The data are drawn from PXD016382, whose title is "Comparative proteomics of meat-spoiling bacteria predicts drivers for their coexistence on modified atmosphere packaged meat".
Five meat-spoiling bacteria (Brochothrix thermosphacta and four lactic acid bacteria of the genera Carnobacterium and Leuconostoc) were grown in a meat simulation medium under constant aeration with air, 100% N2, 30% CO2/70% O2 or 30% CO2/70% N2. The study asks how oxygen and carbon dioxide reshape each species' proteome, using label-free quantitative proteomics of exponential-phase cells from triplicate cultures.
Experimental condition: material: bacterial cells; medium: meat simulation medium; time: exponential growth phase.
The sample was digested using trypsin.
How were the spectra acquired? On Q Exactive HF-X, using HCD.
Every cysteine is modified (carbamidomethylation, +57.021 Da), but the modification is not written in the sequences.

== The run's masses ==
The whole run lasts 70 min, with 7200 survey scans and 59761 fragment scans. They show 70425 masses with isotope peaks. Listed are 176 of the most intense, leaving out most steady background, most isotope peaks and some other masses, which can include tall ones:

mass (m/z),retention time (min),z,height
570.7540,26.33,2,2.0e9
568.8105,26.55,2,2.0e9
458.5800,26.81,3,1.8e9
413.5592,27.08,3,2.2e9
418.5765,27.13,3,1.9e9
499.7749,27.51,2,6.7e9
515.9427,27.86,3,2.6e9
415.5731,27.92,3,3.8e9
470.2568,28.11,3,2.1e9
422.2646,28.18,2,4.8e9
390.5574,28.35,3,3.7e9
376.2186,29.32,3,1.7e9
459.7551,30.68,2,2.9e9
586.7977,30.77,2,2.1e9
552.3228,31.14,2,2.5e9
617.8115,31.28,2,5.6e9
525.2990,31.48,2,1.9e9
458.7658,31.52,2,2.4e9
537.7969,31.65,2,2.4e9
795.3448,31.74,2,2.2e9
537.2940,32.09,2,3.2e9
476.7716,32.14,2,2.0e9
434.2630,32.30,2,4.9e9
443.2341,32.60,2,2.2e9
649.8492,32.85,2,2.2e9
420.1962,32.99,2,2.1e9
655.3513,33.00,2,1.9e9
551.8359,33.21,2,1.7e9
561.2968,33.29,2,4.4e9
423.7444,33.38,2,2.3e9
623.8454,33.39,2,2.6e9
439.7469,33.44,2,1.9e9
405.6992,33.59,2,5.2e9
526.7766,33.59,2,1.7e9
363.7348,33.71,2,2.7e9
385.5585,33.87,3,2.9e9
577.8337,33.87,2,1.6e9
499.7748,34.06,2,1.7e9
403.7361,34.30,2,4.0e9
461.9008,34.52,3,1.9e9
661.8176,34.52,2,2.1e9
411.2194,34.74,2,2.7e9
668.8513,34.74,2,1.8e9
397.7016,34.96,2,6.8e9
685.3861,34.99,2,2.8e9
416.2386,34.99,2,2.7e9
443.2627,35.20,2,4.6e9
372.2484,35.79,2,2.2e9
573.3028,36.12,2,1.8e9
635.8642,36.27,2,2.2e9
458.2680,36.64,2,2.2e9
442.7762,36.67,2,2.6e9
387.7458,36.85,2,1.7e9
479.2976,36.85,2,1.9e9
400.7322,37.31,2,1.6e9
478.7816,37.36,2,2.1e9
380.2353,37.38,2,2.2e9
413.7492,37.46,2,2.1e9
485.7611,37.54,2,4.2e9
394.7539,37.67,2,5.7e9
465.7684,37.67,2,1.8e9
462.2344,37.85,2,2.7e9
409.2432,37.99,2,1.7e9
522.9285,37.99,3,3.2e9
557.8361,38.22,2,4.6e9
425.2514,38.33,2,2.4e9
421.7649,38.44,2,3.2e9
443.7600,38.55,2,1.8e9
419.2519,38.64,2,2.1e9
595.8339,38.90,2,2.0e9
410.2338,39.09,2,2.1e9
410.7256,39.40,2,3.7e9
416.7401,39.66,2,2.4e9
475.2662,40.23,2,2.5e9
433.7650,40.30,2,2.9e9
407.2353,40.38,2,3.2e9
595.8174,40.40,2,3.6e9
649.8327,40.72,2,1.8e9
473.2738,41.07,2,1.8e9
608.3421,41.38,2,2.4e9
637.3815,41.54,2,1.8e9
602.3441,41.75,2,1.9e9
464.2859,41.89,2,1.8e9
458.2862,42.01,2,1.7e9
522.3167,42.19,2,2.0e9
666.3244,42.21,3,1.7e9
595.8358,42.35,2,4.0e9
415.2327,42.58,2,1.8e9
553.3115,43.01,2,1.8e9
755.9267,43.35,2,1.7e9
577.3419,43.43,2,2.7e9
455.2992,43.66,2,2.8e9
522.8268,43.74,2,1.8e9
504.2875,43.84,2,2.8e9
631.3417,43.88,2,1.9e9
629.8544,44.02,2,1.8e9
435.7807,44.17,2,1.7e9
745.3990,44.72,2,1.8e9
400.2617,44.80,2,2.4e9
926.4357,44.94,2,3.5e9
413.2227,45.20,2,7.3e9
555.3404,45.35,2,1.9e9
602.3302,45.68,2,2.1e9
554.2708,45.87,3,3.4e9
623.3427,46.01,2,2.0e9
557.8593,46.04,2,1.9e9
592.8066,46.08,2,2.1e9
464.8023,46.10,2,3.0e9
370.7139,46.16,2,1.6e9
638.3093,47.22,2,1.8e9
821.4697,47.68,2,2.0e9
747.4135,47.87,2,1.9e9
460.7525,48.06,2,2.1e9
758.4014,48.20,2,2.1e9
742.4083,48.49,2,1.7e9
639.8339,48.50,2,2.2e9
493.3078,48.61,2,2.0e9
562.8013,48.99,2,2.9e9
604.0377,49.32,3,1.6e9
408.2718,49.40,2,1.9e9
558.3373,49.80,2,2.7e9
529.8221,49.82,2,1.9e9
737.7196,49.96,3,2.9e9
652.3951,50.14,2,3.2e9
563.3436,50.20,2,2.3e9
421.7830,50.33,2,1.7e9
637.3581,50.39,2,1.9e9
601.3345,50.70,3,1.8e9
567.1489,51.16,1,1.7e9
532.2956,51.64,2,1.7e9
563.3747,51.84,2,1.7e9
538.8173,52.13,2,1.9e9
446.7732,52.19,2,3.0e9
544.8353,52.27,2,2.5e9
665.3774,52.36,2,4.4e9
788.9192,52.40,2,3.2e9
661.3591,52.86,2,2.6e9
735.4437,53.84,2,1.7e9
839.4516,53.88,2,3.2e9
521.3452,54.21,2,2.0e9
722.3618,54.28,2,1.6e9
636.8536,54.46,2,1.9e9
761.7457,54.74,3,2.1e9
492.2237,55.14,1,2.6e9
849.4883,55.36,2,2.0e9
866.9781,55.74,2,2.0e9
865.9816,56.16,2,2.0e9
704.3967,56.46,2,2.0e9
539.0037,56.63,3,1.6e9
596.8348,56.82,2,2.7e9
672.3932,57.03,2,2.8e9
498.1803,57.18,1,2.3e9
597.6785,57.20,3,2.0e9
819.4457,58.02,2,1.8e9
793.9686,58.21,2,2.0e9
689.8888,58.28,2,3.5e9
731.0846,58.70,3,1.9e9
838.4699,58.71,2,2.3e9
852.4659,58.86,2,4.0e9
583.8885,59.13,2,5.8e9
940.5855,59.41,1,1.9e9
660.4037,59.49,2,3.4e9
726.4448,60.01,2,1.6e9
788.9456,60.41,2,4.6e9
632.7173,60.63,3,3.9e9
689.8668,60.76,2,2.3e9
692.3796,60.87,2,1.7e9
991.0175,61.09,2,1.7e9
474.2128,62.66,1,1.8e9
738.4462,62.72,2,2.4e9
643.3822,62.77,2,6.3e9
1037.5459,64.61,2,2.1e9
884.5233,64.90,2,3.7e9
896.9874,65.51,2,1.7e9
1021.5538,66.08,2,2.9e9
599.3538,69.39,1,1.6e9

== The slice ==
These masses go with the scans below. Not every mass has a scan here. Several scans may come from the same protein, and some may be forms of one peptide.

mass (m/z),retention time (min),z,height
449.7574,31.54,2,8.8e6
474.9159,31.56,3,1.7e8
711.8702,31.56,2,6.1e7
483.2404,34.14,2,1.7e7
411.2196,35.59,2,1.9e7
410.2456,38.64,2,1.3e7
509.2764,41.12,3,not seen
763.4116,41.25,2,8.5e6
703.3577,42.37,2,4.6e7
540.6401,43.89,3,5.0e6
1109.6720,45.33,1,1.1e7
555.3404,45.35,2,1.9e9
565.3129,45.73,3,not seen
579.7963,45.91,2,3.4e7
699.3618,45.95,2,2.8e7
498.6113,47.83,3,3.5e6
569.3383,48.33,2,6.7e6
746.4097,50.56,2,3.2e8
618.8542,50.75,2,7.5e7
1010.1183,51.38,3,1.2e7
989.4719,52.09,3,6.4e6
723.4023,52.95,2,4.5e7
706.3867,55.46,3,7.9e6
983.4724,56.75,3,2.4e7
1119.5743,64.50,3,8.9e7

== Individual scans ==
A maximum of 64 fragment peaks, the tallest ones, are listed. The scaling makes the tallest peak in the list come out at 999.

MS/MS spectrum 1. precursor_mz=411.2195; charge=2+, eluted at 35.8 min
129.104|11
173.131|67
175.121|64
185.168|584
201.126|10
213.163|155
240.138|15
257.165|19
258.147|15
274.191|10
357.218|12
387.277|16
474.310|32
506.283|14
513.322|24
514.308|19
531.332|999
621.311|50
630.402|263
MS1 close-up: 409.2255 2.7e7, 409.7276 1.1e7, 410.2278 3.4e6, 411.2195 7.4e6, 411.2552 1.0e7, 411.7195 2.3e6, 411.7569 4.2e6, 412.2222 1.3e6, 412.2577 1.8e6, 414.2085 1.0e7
Call: TVDSLMR
Confidence: 0.90
Source protein: Small ribosomal subunit protein uS10 (rpsJ, A0A1D2KGY6)
Fragment ions:
ion	m/z
a(2)	173.13
y(1)	175.12
y(5)	621.31
y(4)	506.28
b(2)	201.13

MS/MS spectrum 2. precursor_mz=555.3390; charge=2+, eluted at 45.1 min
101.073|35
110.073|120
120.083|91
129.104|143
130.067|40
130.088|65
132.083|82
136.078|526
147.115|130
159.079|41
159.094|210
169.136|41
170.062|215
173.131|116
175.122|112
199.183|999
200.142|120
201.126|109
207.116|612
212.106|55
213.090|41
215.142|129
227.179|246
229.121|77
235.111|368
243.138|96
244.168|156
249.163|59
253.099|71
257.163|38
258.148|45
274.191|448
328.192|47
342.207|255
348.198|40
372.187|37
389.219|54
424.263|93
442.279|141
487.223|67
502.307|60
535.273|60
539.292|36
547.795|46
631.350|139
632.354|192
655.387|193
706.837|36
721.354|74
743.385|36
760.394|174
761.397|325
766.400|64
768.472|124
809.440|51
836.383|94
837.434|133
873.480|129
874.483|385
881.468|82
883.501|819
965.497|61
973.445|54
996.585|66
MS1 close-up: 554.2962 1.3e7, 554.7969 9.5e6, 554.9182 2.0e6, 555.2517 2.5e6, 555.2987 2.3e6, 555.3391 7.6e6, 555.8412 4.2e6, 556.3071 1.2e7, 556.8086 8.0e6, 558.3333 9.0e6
Call: LIDIVNPTPK
Confidence: 0.99
Source protein: Small ribosomal subunit protein uS10 (rpsJ, A0A1D2KGY6)
Fragment ions:
ion	m/z
a(2)	199.18
y(8)	883.50
b(3)	342.21
b(2)	227.18
y(6)	655.39
y(2)	244.17
y(1)-H2O	129.10
y(1)	147.12
y(7)	768.47
y(4)-H2O	424.26
y(9)	996.59
y(1)-NH3	130.09
int. DIV	328.19
y(5)-NH3	539.29
Looks chimeric with: AYLEEIDVR/2 at m/z 554.30, with y(1) 175.12, b(2) 235.11, y(2) 274.19, b(3) 348.20, y(3) 389.22, y(4) 502.31, y(5) 631.35, y(6) 760.39, y(7) 873.48

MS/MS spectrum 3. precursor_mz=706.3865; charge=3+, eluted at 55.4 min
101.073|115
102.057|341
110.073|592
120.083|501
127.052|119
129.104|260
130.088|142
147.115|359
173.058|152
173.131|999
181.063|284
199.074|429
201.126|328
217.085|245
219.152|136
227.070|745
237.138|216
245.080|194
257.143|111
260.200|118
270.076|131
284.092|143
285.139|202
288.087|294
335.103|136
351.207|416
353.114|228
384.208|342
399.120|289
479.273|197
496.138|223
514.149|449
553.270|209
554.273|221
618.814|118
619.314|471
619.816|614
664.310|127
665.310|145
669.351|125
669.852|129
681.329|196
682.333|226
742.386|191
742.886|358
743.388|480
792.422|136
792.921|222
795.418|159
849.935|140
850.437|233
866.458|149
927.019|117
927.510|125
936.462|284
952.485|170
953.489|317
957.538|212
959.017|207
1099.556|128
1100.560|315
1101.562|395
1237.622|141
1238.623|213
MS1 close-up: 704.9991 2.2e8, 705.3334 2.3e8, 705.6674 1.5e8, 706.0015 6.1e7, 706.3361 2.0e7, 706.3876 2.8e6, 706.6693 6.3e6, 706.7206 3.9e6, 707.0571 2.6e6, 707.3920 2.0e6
Call: TVDSLM(ox)RLDLPSGVDIEIK
Confidence: 0.60
Source protein: Small ribosomal subunit protein uS10 (rpsJ, A0A1D2KGY6), if the peptide is right
Fragment ions:
ion	m/z
a(2)	173.13
y(1)	147.12
imm. E	102.06
b(2)	201.13
y(1)-H2O	129.10
y(9)	957.54
y(17)²⁺	959.02
y(9)²⁺	479.27
b(14)-NH3²⁺	742.39
y(1)-NH3	130.09
y(2)	260.20
y(17)-CH4SO²⁺	927.02
Looks chimeric with: EDGDDVFVHFSAIQSDGFK/3 at m/z 705.00, with b(2) 245.08, y(3) 351.21, y(5) 553.27, y(6) 681.33, y(9) 952.49, y(10) 1099.56

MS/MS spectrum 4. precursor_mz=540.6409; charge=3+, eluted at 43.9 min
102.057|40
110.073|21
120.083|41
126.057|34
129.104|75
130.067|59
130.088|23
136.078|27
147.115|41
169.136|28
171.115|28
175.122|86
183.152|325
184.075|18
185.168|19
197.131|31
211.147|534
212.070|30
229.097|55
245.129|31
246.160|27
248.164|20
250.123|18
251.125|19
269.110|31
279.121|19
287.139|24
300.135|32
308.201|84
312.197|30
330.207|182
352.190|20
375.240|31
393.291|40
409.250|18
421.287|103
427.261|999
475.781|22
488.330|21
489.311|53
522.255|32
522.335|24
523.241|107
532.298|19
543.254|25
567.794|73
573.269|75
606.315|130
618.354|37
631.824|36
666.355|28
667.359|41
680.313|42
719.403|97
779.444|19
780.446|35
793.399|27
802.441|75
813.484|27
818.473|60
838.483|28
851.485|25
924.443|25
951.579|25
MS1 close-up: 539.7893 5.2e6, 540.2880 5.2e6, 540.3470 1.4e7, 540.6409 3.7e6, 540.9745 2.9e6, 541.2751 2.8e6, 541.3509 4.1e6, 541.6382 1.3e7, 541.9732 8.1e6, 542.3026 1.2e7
Call: KQFMAPVVTEGTALK
Confidence: 0.90
Source protein: Putative hemin transport system permease protein HrtB (BTBSAS_10223, A0A1D2KZ04)
Fragment ions:
ion	m/z
b(5)	606.32
y(7)	719.40
y(1)-H2O	129.10
b(7)	802.44
y(8)	818.47
y(5)	489.31
y(1)	147.12
imm. F	120.08
imm. E	102.06
y(6)	618.35
y(1)-NH3	130.09
b(6)²⁺	352.19
Looks chimeric with: QAIDNNEIGAPLMLHCAHR/4 at m/z 540.77, with y(1) 175.12, y(4) 543.25, y(5) 680.31, y(6) 793.40, y(7) 924.44

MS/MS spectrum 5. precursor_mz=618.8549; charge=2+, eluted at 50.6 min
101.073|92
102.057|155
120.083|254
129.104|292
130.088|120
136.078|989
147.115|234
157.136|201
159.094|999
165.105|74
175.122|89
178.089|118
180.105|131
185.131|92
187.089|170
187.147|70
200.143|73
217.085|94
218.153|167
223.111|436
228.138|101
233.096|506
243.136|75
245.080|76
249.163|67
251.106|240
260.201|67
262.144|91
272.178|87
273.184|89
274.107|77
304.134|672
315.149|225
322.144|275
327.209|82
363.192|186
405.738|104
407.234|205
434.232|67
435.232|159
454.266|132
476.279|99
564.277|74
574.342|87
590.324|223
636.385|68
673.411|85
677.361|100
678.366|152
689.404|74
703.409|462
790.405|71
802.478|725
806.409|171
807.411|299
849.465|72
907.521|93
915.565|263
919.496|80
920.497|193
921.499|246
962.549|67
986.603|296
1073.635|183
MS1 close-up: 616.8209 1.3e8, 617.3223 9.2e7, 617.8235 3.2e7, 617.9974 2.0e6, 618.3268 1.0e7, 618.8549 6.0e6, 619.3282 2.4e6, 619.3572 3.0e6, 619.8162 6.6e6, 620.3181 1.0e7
Call: YSAIVLNITDK
Confidence: 0.99
Source protein: Putative hemin transport system permease protein HrtB (BTBSAS_10223, A0A1D2KZ04)
Fragment ions:
ion	m/z
imm. Y	136.08
y(7)	802.48
b(3)-H2O	304.13
b(2)-H2O	233.10
y(6)	703.41
a(2)	223.11
y(9)	986.60
y(1)-H2O	129.10
b(3)	322.14
y(8)	915.57
b(2)	251.11
y(1)	147.12
y(5)	590.32
a(4)	407.23
int. AI-CO	157.14
y(3)	363.19
y(10)	1073.64
b(4)	435.23
y(1)-NH3	130.09
int. LN	228.14
y(4)	476.28
int. TD	217.09
int. AI	185.13
y(2)	262.14
int. VLN	327.21
int. LN-CO	200.14

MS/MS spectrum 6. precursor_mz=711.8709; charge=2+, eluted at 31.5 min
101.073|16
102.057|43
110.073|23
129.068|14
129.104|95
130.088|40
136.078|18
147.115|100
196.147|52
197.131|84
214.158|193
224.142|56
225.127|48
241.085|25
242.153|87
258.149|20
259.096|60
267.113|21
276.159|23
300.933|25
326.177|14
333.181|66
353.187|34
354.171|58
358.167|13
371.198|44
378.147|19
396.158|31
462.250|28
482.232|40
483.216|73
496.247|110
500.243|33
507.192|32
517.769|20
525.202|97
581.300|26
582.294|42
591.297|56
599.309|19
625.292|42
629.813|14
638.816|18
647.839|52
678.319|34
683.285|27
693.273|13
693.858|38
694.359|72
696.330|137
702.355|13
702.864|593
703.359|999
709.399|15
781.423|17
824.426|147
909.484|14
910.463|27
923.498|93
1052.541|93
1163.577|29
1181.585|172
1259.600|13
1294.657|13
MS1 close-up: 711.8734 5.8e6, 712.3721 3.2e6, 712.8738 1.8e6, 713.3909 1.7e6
Call: QLEEVKAEYGEK
Confidence: 0.99
Source protein: Putative hemin transport system permease protein HrtB (BTBSAS_10223, A0A1D2KZ04)
Fragment ions:
ion	m/z
precursor-NH3²⁺	703.36
precursor-H2O²⁺	702.86
a(2)	214.16
y(10)	1181.59
y(7)	824.43
y(6)	696.33
y(4)	496.25
y(1)	147.12
y(1)-H2O	129.10
y(9)	1052.54
y(8)	923.50
b(2)	242.15
b(4)-NH3	483.22
y(3)	333.18
int. EE	259.10
b(3)-NH3	354.17
b(2)-H2O	224.14
y(10)²⁺	591.30
y(11)²⁺	647.84
b(2)-NH3	225.13
b(3)	371.20
imm. E	102.06
y(5)	625.29
b(4)-H2O	482.23
y(1)-NH3	130.09
y(6)-H2O	678.32
b(3)-H2O	353.19
b(4)	500.24
y(10)-H2O	1163.58
y(8)²⁺	462.25
b(8)-NH3	910.46
b(5)-H2O	581.30
int. EE-H2O	241.09
y(2)	276.16
y(9)-H2O²⁺	517.77
y(2)-H2O	258.15
b(5)	599.31
imm. Y	136.08
b(11)²⁺	638.82
b(7)-NH3	781.42
a(1)	101.07
b(6)-H2O	709.40
b(8)-H2O	909.48
b(11)-H2O²⁺	629.81
int. EEV	358.17
b(11)-NH3	1259.60

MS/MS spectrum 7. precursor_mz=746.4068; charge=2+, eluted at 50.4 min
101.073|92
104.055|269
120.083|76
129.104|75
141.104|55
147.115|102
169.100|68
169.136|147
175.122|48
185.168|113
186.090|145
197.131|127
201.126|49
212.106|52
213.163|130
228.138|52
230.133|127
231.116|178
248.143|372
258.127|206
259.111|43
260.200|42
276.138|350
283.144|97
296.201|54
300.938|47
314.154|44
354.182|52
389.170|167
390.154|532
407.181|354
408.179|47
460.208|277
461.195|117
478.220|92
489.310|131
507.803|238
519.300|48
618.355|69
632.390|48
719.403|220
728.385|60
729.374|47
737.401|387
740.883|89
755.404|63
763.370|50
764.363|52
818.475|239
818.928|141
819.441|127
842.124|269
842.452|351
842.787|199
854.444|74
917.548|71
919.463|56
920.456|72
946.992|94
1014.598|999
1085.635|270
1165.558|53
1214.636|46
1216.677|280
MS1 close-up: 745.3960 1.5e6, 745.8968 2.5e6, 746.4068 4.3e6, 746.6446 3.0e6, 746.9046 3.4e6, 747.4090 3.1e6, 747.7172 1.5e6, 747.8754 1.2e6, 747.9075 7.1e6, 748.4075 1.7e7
Relative to scan 4, the neutral mass is about 128.10 Da lighter. Recurring here: scan 4's y(1), y(5), y(6), y(7) and y(8). Shifted by that mass: scan 4's b(5) to 478.22 (b(4) here).
Call: QFMAPVVTEGTALK
Confidence: 0.99
Source protein: Putative hemin transport system permease protein HrtB (BTBSAS_10223, A0A1D2KZ04)
Fragment ions:
ion	m/z
y(10)	1014.60
b(3)-NH3	390.15
precursor-H2O²⁺	737.40
a(2)	248.14
b(3)	407.18
b(2)	276.14
y(12)	1216.68
b(4)-H2O	460.21
y(11)	1085.64
imm. M	104.06
y(8)	818.48
y(10)²⁺	507.80
y(7)	719.40
b(2)-H2O	258.13
b(3)-H2O	389.17
int. PV-CO	169.14
y(5)	489.31
int. PV	197.13
b(4)-NH3	461.20
y(1)	147.12
a(1)	101.07
b(4)	478.22
imm. F	120.08
y(1)-H2O	129.10
y(9)	917.55
y(6)	618.36
int. AP	169.10
b(7)-H2O	755.40
int. AP-CO	141.10
int. PVV	296.20
int. VT	201.13
b(2)-NH3	259.11
y(2)	260.20

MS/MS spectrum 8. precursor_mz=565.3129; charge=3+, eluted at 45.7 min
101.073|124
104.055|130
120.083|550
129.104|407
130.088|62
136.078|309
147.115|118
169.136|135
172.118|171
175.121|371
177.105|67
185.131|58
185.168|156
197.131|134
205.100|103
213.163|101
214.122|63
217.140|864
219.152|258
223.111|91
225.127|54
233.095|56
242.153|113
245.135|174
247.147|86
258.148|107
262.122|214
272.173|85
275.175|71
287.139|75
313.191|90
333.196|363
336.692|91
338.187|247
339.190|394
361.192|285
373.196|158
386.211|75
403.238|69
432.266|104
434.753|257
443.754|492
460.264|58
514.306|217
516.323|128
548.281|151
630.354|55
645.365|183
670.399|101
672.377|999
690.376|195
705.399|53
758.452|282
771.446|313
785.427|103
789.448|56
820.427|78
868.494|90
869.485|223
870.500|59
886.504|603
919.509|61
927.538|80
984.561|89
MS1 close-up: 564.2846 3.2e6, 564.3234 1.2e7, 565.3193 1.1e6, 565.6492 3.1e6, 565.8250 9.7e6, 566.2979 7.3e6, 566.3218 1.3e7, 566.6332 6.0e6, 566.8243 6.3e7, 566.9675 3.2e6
Call: YSAIVLNITDKEAEK
Confidence: 0.60
Source protein: Putative hemin transport system permease protein HrtB (BTBSAS_10223, A0A1D2KZ04), if the peptide is right
Fragment ions:
ion	m/z
imm. Y	136.08
y(1)	147.12
y(2)-H2O	258.15
a(2)	223.11
y(1)-NH3	130.09
b(2)-H2O	233.10
y(11)²⁺	630.35

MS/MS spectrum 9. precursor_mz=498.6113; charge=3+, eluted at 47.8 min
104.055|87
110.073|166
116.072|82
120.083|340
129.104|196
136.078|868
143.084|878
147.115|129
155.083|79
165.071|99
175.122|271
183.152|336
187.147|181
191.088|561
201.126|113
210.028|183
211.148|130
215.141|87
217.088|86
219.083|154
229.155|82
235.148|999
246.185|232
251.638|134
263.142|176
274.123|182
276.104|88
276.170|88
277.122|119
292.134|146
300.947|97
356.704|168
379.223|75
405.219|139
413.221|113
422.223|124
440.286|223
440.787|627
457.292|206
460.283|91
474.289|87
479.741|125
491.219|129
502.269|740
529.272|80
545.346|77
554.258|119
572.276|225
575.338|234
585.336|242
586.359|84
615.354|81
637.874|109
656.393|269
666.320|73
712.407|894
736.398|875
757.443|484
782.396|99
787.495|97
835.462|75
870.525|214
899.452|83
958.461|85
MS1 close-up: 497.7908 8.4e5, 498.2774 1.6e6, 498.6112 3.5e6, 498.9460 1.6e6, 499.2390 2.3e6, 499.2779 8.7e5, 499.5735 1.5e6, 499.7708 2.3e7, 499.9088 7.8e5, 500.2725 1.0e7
Call: AGAEVSGPIPLPTER
Confidence: 0.90
Source protein: Small ribosomal subunit protein uS10 (rpsJ, A0A1D2KGY6)
Fragment ions:
ion	m/z
y(6)	712.41
y(4)	502.27
y(1)	175.12
b(7)	572.28
y(6)²⁺	356.70
y(3)	405.22
y(4)²⁺	251.64
y(5)	615.35

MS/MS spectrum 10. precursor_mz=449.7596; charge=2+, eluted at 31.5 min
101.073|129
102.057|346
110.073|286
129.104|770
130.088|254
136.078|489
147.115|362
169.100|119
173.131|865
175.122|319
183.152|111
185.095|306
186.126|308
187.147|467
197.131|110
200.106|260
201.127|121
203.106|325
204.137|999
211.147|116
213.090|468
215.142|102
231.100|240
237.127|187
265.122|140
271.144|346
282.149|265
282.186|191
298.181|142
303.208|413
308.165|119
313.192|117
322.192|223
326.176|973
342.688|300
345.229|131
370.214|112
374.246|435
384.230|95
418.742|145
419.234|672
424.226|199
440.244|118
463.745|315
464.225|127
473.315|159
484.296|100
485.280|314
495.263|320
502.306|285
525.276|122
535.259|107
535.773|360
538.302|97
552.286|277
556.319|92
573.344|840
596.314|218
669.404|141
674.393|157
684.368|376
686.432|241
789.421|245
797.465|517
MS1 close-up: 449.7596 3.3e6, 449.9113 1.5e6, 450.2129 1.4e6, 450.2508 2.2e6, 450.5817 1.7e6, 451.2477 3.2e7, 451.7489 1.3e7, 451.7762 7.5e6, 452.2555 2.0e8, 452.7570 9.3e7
Call: TE(-h2o)LAQAVGK
Confidence: 0.70
Lower-ranked matches: T(-h2o)ELAQAVGK, 0.15
Source protein: Large ribosomal subunit protein uL18 (rplR, A0A1D2LJI8)
Fragment ions, assuming the first:
ion	m/z
y(2)	204.14
b(3)	326.18
y(6)	573.34
y(1)-H2O	129.10
y(8)	797.47
b(2)	213.09
y(4)	374.25
y(3)	303.21
y(1)	147.12
int. AQA	271.14
y(5)-NH3	485.28
y(2)-H2O	186.13
a(2)	185.10
y(5)	502.31
y(1)-NH3	130.09
y(7)	686.43
b(6)	596.31
int. E(-h2o)LAQ	424.23
a(3)	298.18
y(7)-NH3	669.40
imm. Q	101.07
b(5)	525.28
b(3)-H2O	308.17
int. LAQ	313.19
int. AQAV	370.21
int. LAQA	384.23
y(6)-NH3	556.32

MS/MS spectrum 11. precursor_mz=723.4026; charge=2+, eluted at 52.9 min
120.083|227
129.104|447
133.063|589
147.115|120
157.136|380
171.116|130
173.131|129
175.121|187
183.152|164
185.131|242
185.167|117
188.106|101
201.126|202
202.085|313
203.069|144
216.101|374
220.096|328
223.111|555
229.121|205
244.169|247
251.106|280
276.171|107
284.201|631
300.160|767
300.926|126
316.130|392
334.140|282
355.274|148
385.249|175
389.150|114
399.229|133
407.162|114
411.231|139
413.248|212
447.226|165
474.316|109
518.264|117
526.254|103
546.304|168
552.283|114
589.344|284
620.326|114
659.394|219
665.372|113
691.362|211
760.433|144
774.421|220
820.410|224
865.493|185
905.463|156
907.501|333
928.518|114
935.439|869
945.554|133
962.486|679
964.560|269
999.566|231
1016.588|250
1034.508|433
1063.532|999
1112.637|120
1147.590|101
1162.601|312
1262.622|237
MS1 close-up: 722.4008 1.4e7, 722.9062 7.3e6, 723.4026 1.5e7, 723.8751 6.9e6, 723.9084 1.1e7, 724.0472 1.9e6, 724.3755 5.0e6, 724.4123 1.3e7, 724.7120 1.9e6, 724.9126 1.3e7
Call: VFKVDPIEAIGGSN
Confidence: 0.90
Source protein: Putative hemin transport system permease protein HrtB (BTBSAS_10223, A0A1D2KZ04)
Fragment ions:
ion	m/z
y(1)	133.06
y(4)-H2O	316.13
y(2)	220.10
y(2)-H2O	202.09
b(5)	589.34
y(4)	334.14
b(9)	999.57
imm. F	120.08
y(5)	447.23
y(2)-NH3	203.07
int. PIEA	411.23
y(6)	518.26
b(4)	474.32
Looks chimeric with: LGIVTGMDLAQATR/2 at m/z 723.41, with b(2) 171.12, y(1) 175.12, y(2) 276.17, b(3) 284.20, y(5) 546.30, y(6) 659.39, y(7) 774.42, y(8) 905.46, y(9) 962.49, y(10) 1063.53, y(11) 1162.60

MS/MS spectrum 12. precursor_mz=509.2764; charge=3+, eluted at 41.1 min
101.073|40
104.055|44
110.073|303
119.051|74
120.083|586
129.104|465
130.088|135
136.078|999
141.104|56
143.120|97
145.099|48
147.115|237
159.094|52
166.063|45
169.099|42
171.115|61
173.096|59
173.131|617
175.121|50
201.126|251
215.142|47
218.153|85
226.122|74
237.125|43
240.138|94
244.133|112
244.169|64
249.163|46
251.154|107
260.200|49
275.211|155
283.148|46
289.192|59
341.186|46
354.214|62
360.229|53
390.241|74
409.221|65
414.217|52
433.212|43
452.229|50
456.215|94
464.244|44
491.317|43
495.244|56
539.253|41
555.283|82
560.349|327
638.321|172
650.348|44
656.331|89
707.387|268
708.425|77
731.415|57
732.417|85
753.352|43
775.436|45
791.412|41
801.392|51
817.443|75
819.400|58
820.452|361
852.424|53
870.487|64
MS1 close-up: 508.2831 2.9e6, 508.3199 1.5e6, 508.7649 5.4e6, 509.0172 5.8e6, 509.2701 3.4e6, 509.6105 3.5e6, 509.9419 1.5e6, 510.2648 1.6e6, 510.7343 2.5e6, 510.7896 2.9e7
Call: (pyro)-QKTDVTYFGIDKK
Confidence: 0.99
Source protein: Putative hemin transport system permease protein HrtB (BTBSAS_10223, A0A1D2KZ04)
Fragment ions:
ion	m/z
imm. Y	136.08
int. VT-CO	173.13
imm. F	120.08
y(1)-H2O	129.10
y(5)	560.35
int. VT	201.13
y(1)	147.12
b(6)-H2O	638.32
y(2)	275.21
y(1)-NH3	130.09
int. DK	244.13
int. GI-CO	143.12
b(4)	456.22
b(2)	240.14
b(6)	656.33
b(5)	555.28
y(3)	390.24
y(7)	870.49
y(6)²⁺	354.21
int. GI	171.12
b(7)	819.40
b(7)-H2O	801.39
b(3)	341.19
int. FGID	433.21
imm. Q	101.07
Looks chimeric with: YIHTSQSILHVDDYAAAK/4 at m/z 508.77, with y(2) 218.15, y(3) 289.19, y(4) 360.23, b(3) 414.22, y(7) 753.35, y(8) 852.42

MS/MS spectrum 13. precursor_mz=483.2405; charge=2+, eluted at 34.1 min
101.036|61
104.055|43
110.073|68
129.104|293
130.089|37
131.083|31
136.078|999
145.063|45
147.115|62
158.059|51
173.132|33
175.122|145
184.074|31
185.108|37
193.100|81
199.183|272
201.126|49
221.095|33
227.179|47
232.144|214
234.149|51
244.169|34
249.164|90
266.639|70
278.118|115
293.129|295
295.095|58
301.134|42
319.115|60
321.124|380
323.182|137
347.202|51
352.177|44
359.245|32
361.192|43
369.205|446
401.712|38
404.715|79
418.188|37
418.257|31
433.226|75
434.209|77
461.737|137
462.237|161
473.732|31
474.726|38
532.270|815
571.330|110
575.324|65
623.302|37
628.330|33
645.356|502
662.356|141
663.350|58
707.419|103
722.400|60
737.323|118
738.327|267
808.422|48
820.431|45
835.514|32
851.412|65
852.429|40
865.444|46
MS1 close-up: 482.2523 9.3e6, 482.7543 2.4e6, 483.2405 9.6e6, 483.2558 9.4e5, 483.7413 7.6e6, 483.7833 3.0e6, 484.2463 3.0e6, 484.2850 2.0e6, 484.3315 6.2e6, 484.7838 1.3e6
Call: (carb)-GGYLYHGR
Confidence: 0.90
Source protein: Large ribosomal subunit protein uL18 (rplR, A0A1D2LJI8)
Fragment ions:
ion	m/z
imm. Y	136.08
y(4)	532.27
y(5)	645.36
y(3)	369.21
b(3)	321.12
a(3)	293.13
y(2)	232.14
y(1)	175.12
y(5)²⁺	323.18
int. GY-CO	193.10
y(6)²⁺	404.72
b(4)	434.21
y(7)²⁺	433.23
y(4)²⁺	266.64
imm. H	110.07
b(1)	101.04
b(2)	158.06
y(6)	808.42
y(7)	865.44
y(3)-NH3	352.18
int. YH	301.13
precursor-NH3²⁺	474.73
int. GY	221.10
y(5)-NH3	628.33

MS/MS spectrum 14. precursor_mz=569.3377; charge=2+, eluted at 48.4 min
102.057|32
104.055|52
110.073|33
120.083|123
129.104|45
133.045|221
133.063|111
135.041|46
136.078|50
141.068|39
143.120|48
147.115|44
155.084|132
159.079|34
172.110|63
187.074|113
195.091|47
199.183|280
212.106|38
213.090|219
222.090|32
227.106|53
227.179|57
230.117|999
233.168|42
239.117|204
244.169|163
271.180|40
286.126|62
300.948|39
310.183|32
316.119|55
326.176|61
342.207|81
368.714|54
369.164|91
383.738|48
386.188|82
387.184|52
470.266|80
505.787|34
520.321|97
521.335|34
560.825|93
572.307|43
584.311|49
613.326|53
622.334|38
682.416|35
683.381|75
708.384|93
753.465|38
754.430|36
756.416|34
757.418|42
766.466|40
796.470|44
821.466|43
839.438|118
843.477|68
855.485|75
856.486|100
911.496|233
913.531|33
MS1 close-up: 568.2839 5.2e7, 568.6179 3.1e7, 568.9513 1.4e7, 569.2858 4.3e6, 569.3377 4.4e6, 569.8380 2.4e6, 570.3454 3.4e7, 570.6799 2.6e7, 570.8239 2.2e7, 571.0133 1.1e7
Against scan 2, the neutral mass is about 28.00 Da heavier. The peaks in common include that scan's b(2), b(3), y(1) and y(2). Moved by the same mass: that scan's y(6) to 683.38, y(7) to 796.47, y(8) to 911.50.
Call: LIDIVNPT(fo)PK
Confidence: 0.90
Source protein: Small ribosomal subunit protein uS10 (rpsJ, A0A1D2KGY6)
Fragment ions:
ion	m/z
a(2)	199.18
y(8)	911.50
y(2)	244.17
precursor-NH3²⁺	560.83
b(3)	342.21
y(4)	470.27
y(6)	683.38
b(2)	227.18
y(5)	584.31
y(1)-H2O	129.10
y(1)	147.12
y(7)	796.47

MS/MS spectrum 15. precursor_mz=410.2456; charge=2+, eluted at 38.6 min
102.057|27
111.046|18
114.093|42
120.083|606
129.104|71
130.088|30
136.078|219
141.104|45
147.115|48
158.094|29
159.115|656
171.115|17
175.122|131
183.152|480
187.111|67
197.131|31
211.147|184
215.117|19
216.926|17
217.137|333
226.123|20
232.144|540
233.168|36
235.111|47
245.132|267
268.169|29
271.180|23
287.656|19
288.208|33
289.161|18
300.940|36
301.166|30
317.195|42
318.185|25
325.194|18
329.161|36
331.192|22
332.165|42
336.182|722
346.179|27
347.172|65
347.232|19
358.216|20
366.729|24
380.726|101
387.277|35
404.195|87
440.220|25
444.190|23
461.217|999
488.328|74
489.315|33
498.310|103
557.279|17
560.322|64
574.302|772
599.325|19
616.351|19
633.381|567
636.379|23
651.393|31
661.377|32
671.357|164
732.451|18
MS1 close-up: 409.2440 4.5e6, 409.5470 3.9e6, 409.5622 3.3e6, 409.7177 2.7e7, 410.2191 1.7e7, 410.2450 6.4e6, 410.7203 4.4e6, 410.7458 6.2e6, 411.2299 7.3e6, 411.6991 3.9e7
Call: SVYT(-h2o)VIR
Confidence: 0.35
Source protein: Small ribosomal subunit protein uS10 (rpsJ, A0A1D2KGY6), if the peptide is right
Fragment ions:
ion	m/z
a(2)	159.12
y(5)	633.38
imm. Y	136.08
y(1)	175.12
b(2)	187.11
y(5)²⁺	317.20
b(3)-H2O	332.17
y(3)	387.28
y(2)	288.21
y(1)-NH3	158.09
int. VYT(-h2o)	346.18
y(6)²⁺	366.73
y(2)-NH3	271.18
y(6)-NH3²⁺	358.22
y(5)-NH3	616.35
y(6)	732.45

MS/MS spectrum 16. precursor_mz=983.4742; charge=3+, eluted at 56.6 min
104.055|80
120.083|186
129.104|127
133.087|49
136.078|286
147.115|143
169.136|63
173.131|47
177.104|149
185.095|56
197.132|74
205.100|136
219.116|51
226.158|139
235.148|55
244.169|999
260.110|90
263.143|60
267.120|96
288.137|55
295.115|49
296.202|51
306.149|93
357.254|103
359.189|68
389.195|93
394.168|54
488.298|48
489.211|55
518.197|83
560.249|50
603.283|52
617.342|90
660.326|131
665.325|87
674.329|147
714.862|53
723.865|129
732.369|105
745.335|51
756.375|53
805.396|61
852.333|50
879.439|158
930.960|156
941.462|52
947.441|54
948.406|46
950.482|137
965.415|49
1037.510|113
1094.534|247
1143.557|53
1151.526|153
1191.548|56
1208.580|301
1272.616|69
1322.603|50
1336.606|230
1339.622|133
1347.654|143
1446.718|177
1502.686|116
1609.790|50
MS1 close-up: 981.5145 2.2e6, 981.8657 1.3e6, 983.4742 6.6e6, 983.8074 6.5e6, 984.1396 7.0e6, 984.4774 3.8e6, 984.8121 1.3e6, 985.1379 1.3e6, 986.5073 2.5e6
Call: GFTTGQAYSHTPVVYMNGSAFDEMIPK
Confidence: 0.99
Source protein: Putative hemin transport system permease protein HrtB (BTBSAS_10223, A0A1D2KZ04)
Fragment ions:
ion	m/z
y(2)	244.17
y(11)	1208.58
imm. Y	136.08
y(10)	1094.53
imm. F	120.08
b(14)	1446.72
y(7)	879.44
b(11)	1151.53
a(2)	177.10
b(13)²⁺	674.33
y(1)	147.12
b(13)	1347.65
y(2)-H2O	226.16
y(8)	950.48
b(2)	205.10
y(12)	1339.62
b(14)²⁺	723.87
y(1)-H2O	129.10
y(13)	1502.69
y(9)	1037.51
y(6)	732.37
y(3)	357.25
int. YM-CO	267.12
b(3)	306.15
y(5)	617.34
b(13)-H2O²⁺	665.33
imm. M	104.06
int. PV	197.13
int. PV-CO	169.14
b(15)²⁺	805.40
int. VY	263.14
y(11)-NH3	1191.55
int. VY-CO	235.15
b(3)-H2O	288.14
int. DEMI	489.21
b(18)-H2O²⁺	947.44
b(14)-H2O²⁺	714.86
y(20)²⁺	1143.56
y(17)-NH3²⁺	941.46
int. PVV	296.20
int. AF	219.12
b(15)	1609.79
y(12)-NH3	1322.60
int. YM	295.12
y(4)	488.30

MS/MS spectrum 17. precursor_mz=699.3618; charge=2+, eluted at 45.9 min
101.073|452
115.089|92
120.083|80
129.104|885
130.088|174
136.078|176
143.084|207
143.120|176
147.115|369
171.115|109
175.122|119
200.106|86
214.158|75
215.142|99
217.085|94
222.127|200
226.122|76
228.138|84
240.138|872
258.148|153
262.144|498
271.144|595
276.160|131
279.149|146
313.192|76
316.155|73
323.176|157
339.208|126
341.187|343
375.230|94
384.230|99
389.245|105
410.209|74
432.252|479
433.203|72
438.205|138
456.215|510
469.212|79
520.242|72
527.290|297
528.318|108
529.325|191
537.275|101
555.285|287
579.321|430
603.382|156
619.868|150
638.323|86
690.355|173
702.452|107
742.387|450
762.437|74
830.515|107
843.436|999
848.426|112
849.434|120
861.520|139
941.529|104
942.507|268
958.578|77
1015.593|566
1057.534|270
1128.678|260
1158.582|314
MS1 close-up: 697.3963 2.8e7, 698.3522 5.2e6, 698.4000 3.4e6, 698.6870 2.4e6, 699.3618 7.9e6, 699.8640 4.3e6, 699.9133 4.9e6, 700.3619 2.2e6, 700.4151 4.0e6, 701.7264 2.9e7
Compared with scan 12, this peptide measures about 128.10 Da lighter. The peaks in common include scan 12's b(2), b(3), b(4), b(5) and y(1). Shifted by that mass: that scan's y(3) to 262.14 (y(2) here), y(5) to 432.25 (y(4) here), y(7) to 742.39 (y(6) here).
Call: (pyro)-QKTDVTYFGIDK
Confidence: 0.99
Source protein: Putative hemin transport system permease protein HrtB (BTBSAS_10223, A0A1D2KZ04)
Fragment ions:
ion	m/z
y(7)	843.44
y(1)-H2O	129.10
b(2)	240.14
b(4)	456.22
y(2)	262.14
y(4)	432.25
imm. Q	101.07
y(6)	742.39
y(5)	579.32
y(1)	147.12
b(3)	341.19
y(10)	1158.58
a(5)	527.29
b(5)	555.29
y(9)	1057.53
y(8)	942.51
b(2)-H2O	222.13
int. GI-CO	143.12
imm. Y	136.08
y(1)-NH3	130.09
precursor-H2O²⁺	690.36
b(3)-H2O	323.18
b(4)-H2O	438.21
int. GI	171.12
b(5)-H2O	537.28
y(3)	375.23
int. TD	217.09
b(6)-H2O	638.32
imm. F	120.08
int. TYFG	469.21
a(3)	313.19
int. TDV	316.16
Looks chimeric with: AAQLGQQVTLIEK/2 at m/z 699.91, with b(2) 143.08, b(3) 271.14, y(2) 276.16, b(4) 384.23, y(3) 389.25, y(5) 603.38, y(6) 702.45, y(7) 830.52, y(9) 1015.59, y(10) 1128.68

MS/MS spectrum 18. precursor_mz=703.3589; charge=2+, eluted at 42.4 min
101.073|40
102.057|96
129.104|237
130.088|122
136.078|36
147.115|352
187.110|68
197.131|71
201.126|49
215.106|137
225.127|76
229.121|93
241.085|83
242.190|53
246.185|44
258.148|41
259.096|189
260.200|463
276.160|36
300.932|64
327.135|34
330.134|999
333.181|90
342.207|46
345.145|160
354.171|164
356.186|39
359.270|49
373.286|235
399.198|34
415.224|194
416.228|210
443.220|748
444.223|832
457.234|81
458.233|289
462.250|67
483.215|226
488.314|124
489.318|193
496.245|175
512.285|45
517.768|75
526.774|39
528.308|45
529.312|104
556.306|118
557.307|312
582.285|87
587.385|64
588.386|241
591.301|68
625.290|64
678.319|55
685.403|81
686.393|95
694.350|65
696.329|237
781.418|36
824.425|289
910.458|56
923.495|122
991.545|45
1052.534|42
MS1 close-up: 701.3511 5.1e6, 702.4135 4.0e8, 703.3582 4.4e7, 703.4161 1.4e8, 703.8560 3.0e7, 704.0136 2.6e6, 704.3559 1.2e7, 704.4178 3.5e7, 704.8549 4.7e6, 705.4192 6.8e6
Compared with scan 6, this peptide measures about 17.02 Da lighter. Shared peaks include that scan's y(4), y(5), y(6), y(7), y(8), y(8)²⁺, y(9) and y(10)²⁺. Shifted by that mass: scan 6's b(2) to 225.13, b(3) to 354.17, b(4) to 483.22, b(5) to 582.29.
Call: (pyro)-QLEEVKAEYGEK
Confidence: 0.99
Source protein: Putative hemin transport system permease protein HrtB (BTBSAS_10223, A0A1D2KZ04)
Fragment ions:
ion	m/z
y(1)	147.12
y(7)	824.43
y(1)-H2O	129.10
y(6)	696.33
b(4)	483.22
y(4)	496.25
b(3)	354.17
y(1)-NH3	130.09
y(8)	923.50
imm. E	102.06
y(3)	333.18
b(5)	582.29
b(2)	225.13
y(9)-H2O²⁺	517.77
a(2)	197.13
y(10)²⁺	591.30
y(8)²⁺	462.25
precursor-H2O²⁺	694.35
y(5)	625.29
b(8)	910.46
y(6)-H2O	678.32
y(9)	1052.53
y(2)-H2O	258.15
imm. Q	101.07
y(9)²⁺	526.77
b(7)	781.42
y(2)	276.16
imm. Y	136.08

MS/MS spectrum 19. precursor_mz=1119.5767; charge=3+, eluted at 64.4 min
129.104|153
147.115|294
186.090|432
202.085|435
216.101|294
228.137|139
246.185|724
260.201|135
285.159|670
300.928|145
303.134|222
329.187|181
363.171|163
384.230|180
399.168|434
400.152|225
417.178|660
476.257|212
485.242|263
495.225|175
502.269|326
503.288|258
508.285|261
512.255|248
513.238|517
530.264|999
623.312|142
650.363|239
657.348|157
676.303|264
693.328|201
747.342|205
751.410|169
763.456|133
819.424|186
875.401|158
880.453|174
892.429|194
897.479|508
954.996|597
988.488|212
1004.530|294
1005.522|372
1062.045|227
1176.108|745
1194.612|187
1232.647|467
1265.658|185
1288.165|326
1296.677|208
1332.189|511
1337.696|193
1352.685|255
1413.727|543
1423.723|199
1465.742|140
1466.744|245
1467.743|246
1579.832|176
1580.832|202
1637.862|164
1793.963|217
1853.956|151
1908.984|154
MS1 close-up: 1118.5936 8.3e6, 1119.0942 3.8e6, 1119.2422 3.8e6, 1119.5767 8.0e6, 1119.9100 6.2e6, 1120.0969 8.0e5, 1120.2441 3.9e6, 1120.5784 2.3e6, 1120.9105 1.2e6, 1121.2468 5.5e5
Call: SNTNIYAQLIDDVN(deam)GVTLASASNIEKDFDVK as its M+1 isotope
Confidence: 0.90
Source protein: Large ribosomal subunit protein uL18 (rplR, A0A1D2LJI8)
Fragment ions:
ion	m/z
b(5)	530.26
y(22)²⁺	1176.11
y(2)	246.19
b(4)	417.18
y(18)²⁺	955.00
y(26)²⁺	1413.73
b(5)-NH3	513.24
y(25)²⁺	1332.19
y(17)²⁺	897.48
y(23)²⁺	1232.65
b(2)	202.09
b(4)-H2O	399.17
b(9)	1005.52
a(5)	502.27
y(24)-NH3²⁺	1288.17
y(1)	147.12
int. NT	216.10
y(19)²⁺	1004.53
b(6)-NH3	676.30
y(4)	508.29
y(12)	1352.69
b(5)-H2O	512.26
y(20)²⁺	1062.05
b(4)-NH3	400.15
b(3)	303.13
y(17)	1793.96
int. IYAQ	476.26
b(9)-NH3	988.49
y(24)²⁺	1296.68
b(7)-NH3	747.34
b(6)	693.33
y(13)	1423.72
b(8)	892.43
y(10)	1194.61
y(11)	1265.66
int. TNI	329.19
y(7)	880.45
y(6)	751.41
y(15)	1637.86
int. YAQ	363.17
b(8)-NH3	875.40
y(18)	1908.98
y(1)-H2O	129.10
y(5)	623.31
int. NI	228.14

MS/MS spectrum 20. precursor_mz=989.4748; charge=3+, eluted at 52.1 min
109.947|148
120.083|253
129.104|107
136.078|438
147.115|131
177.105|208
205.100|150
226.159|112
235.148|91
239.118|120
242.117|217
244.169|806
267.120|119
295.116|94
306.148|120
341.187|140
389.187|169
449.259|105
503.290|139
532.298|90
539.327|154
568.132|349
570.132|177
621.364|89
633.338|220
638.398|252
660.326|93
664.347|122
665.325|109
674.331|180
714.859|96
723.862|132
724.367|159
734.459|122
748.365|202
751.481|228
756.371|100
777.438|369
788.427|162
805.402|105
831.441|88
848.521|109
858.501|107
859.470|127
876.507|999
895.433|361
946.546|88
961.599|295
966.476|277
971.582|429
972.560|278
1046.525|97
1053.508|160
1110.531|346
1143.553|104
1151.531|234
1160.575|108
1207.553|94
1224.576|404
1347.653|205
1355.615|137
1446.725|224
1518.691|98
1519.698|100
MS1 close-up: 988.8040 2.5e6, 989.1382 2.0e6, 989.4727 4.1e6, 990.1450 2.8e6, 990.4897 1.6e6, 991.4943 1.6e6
Call: GFTTGQAYSHTPVVYMNGSAFDEM(ox)IPK as its M+2 isotope
Confidence: 0.99
Source protein: Putative hemin transport system permease protein HrtB (BTBSAS_10223, A0A1D2KZ04)
Fragment ions:
ion	m/z
y(2)	244.17
imm. Y	136.08
y(11)	1224.58
y(7)	895.43
y(10)	1110.53
y(8)	966.48
imm. F	120.08
b(11)	1151.53
b(14)	1446.73
y(5)	633.34
a(2)	177.11
b(13)	1347.65
y(6)	748.37
b(13)²⁺	674.33
b(4)-H2O	389.19
y(9)	1053.51
b(14)²⁺+i	724.37
b(2)	205.10
y(12)	1355.62
b(14)²⁺	723.86
y(1)	147.12
int. HT	239.12
b(3)	306.15
int. YM-CO	267.12
y(2)-H2O	226.16
b(13)-H2O²⁺	665.33
y(11)-CH4SO	1160.58
y(1)-H2O	129.10
b(15)²⁺	805.40
y(13)+i	1519.70
y(13)	1518.69
y(10)-CH4SO	1046.53
b(14)-H2O²⁺	714.86
y(11)-NH3	1207.55
int. YM	295.12
y(7)-CH4SO	831.44

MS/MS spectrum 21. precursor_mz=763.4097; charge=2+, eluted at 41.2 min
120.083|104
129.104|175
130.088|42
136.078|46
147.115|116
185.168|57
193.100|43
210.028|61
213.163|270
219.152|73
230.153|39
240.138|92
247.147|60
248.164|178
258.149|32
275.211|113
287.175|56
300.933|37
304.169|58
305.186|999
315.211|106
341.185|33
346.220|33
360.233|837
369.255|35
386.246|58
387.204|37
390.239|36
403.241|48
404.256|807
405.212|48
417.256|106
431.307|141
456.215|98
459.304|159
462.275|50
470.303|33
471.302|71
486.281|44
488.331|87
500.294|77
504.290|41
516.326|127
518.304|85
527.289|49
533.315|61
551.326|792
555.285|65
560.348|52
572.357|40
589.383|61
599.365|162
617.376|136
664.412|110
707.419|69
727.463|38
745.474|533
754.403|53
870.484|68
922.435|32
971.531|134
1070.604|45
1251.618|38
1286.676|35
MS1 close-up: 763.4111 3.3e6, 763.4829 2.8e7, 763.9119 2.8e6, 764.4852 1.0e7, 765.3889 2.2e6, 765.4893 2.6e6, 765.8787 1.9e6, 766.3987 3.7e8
The same neutral mass as scan 12, at another charge and at about the same time. Recurring here: scan 12's b(3), b(4), b(5), y(1), y(2), y(3), y(5) and y(7).
Call: (pyro)-QKTDVTYFGIDKK
Confidence: 0.90
Source protein: Putative hemin transport system permease protein HrtB (BTBSAS_10223, A0A1D2KZ04)
Fragment ions:
ion	m/z
y(1)-H2O	129.10
y(8)	971.53
y(1)	147.12
y(2)	275.21
imm. F	120.08
b(4)	456.22
b(2)	240.14
y(6)	707.42
y(7)	870.48
b(5)	555.29
precursor-H2O²⁺	754.40
y(5)	560.35
y(9)-NH3²⁺	527.29
imm. Y	136.08
y(9)	1070.60
y(1)-NH3	130.09
y(3)	390.24
y(11)	1286.68
b(3)	341.19

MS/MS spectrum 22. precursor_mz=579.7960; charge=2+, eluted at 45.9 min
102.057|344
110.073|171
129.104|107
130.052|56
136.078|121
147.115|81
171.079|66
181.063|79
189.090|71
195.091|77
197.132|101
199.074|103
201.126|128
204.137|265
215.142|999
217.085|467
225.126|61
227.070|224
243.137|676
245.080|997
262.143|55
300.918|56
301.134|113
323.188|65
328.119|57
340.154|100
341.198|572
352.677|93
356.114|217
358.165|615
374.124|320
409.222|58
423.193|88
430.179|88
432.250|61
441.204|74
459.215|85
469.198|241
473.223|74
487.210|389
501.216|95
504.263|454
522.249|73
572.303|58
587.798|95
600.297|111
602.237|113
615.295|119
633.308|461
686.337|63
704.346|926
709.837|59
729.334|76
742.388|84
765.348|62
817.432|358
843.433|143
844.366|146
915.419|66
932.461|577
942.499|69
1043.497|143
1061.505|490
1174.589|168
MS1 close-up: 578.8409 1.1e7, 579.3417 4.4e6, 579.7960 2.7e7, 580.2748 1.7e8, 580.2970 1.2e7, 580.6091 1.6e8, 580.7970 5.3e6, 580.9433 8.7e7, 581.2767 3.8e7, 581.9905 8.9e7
Compared with scan 17, the neutral mass is about 239.13 Da lighter. The peaks in common include that scan's y(1), y(2), y(4), y(6), y(7) and y(8). Moved by the same mass: that scan's b(4) to 217.09 (b(2) here).
Call: TDVTYFGIDK
Confidence: 0.90
Source protein: Putative hemin transport system permease protein HrtB (BTBSAS_10223, A0A1D2KZ04)
Fragment ions:
ion	m/z
b(2)	217.09
y(7)	843.43
imm. Y	136.08
y(1)-H2O	129.10
b(2)-H2O	199.07
y(6)	742.39
y(1)	147.12
a(2)	189.09
y(8)	942.50
y(4)	432.25
y(2)	262.14

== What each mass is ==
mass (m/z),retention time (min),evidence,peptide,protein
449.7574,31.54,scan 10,TE(-h2o)LAQAVGK (site uncertain),rplR
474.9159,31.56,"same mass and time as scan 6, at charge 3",QLEEVKAEYGEK,Putative hemin transport system permease protein HrtB (A0A1D2KZ04)
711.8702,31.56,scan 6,QLEEVKAEYGEK,Putative hemin transport system permease protein HrtB (A0A1D2KZ04)
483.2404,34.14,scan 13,(carb)-GGYLYHGR,rplR
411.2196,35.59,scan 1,TVDSLMR,rpsJ
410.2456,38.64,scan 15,SVYT(-h2o)VIR (only a guess),"rpsJ, if the peptide is right"
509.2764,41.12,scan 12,(pyro)-QKTDVTYFGIDKK,Putative hemin transport system permease protein HrtB (A0A1D2KZ04)
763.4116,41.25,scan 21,(pyro)-QKTDVTYFGIDKK,Putative hemin transport system permease protein HrtB (A0A1D2KZ04)
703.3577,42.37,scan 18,(pyro)-QLEEVKAEYGEK,Putative hemin transport system permease protein HrtB (A0A1D2KZ04)
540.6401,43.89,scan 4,KQFMAPVVTEGTALK,Putative hemin transport system permease protein HrtB (A0A1D2KZ04)
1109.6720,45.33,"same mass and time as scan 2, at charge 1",LIDIVNPTPK,rpsJ
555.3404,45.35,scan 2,LIDIVNPTPK,rpsJ
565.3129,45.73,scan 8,YSAIVLNITDKEAEK (uncertain),"Putative hemin transport system permease protein HrtB (A0A1D2KZ04), if the peptide is right"
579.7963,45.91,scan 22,TDVTYFGIDK,Putative hemin transport system permease protein HrtB (A0A1D2KZ04)
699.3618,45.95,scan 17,(pyro)-QKTDVTYFGIDK,Putative hemin transport system permease protein HrtB (A0A1D2KZ04)
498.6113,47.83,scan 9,AGAEVSGPIPLPTER,rpsJ
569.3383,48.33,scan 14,LIDIVNPT(fo)PK,rpsJ
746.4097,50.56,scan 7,QFMAPVVTEGTALK,Putative hemin transport system permease protein HrtB (A0A1D2KZ04)
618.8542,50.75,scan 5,YSAIVLNITDK,Putative hemin transport system permease protein HrtB (A0A1D2KZ04)
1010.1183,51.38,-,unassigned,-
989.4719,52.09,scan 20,GFTTGQAYSHTPVVYMNGSAFDEM(ox)IPK as its M+2 isotope,Putative hemin transport system permease protein HrtB (A0A1D2KZ04)
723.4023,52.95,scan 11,VFKVDPIEAIGGSN,Putative hemin transport system permease protein HrtB (A0A1D2KZ04)
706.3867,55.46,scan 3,TVDSLM(ox)RLDLPSGVDIEIK (uncertain),"rpsJ, if the peptide is right"
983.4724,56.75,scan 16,GFTTGQAYSHTPVVYMNGSAFDEMIPK,Putative hemin transport system permease protein HrtB (A0A1D2KZ04)
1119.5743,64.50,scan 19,SNTNIYAQLIDDVN(deam)GVTLASASNIEKDFDVK as its M+1 isotope,rplR

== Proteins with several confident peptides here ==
- Scans 1, 2, 9 and 14: 3 peptides of Small ribosomal subunit protein uS10 (rpsJ, A0A1D2KGY6). These scans cover residues 32-46 and 73-89 of its 102 residues. Scans 3 and 15 may belong here too.
- Scans 4, 5, 6, 7, 11, 12, 16, 17, 18, 20, 21 and 22: 9 peptides of Putative hemin transport system permease protein HrtB (BTBSAS_10223, A0A1D2KZ04). These scans cover residues 74-85, 103-129, 166-192, 200-210 and 350-363 of its 363 residues. Scan 8 may belong here too.
- Scans 10, 13 and 19: 3 peptides of Large ribosomal subunit protein uL18 (rplR, A0A1D2LJI8). These scans cover residues 36-66, 70-78 and 97-104 of its 119 residues.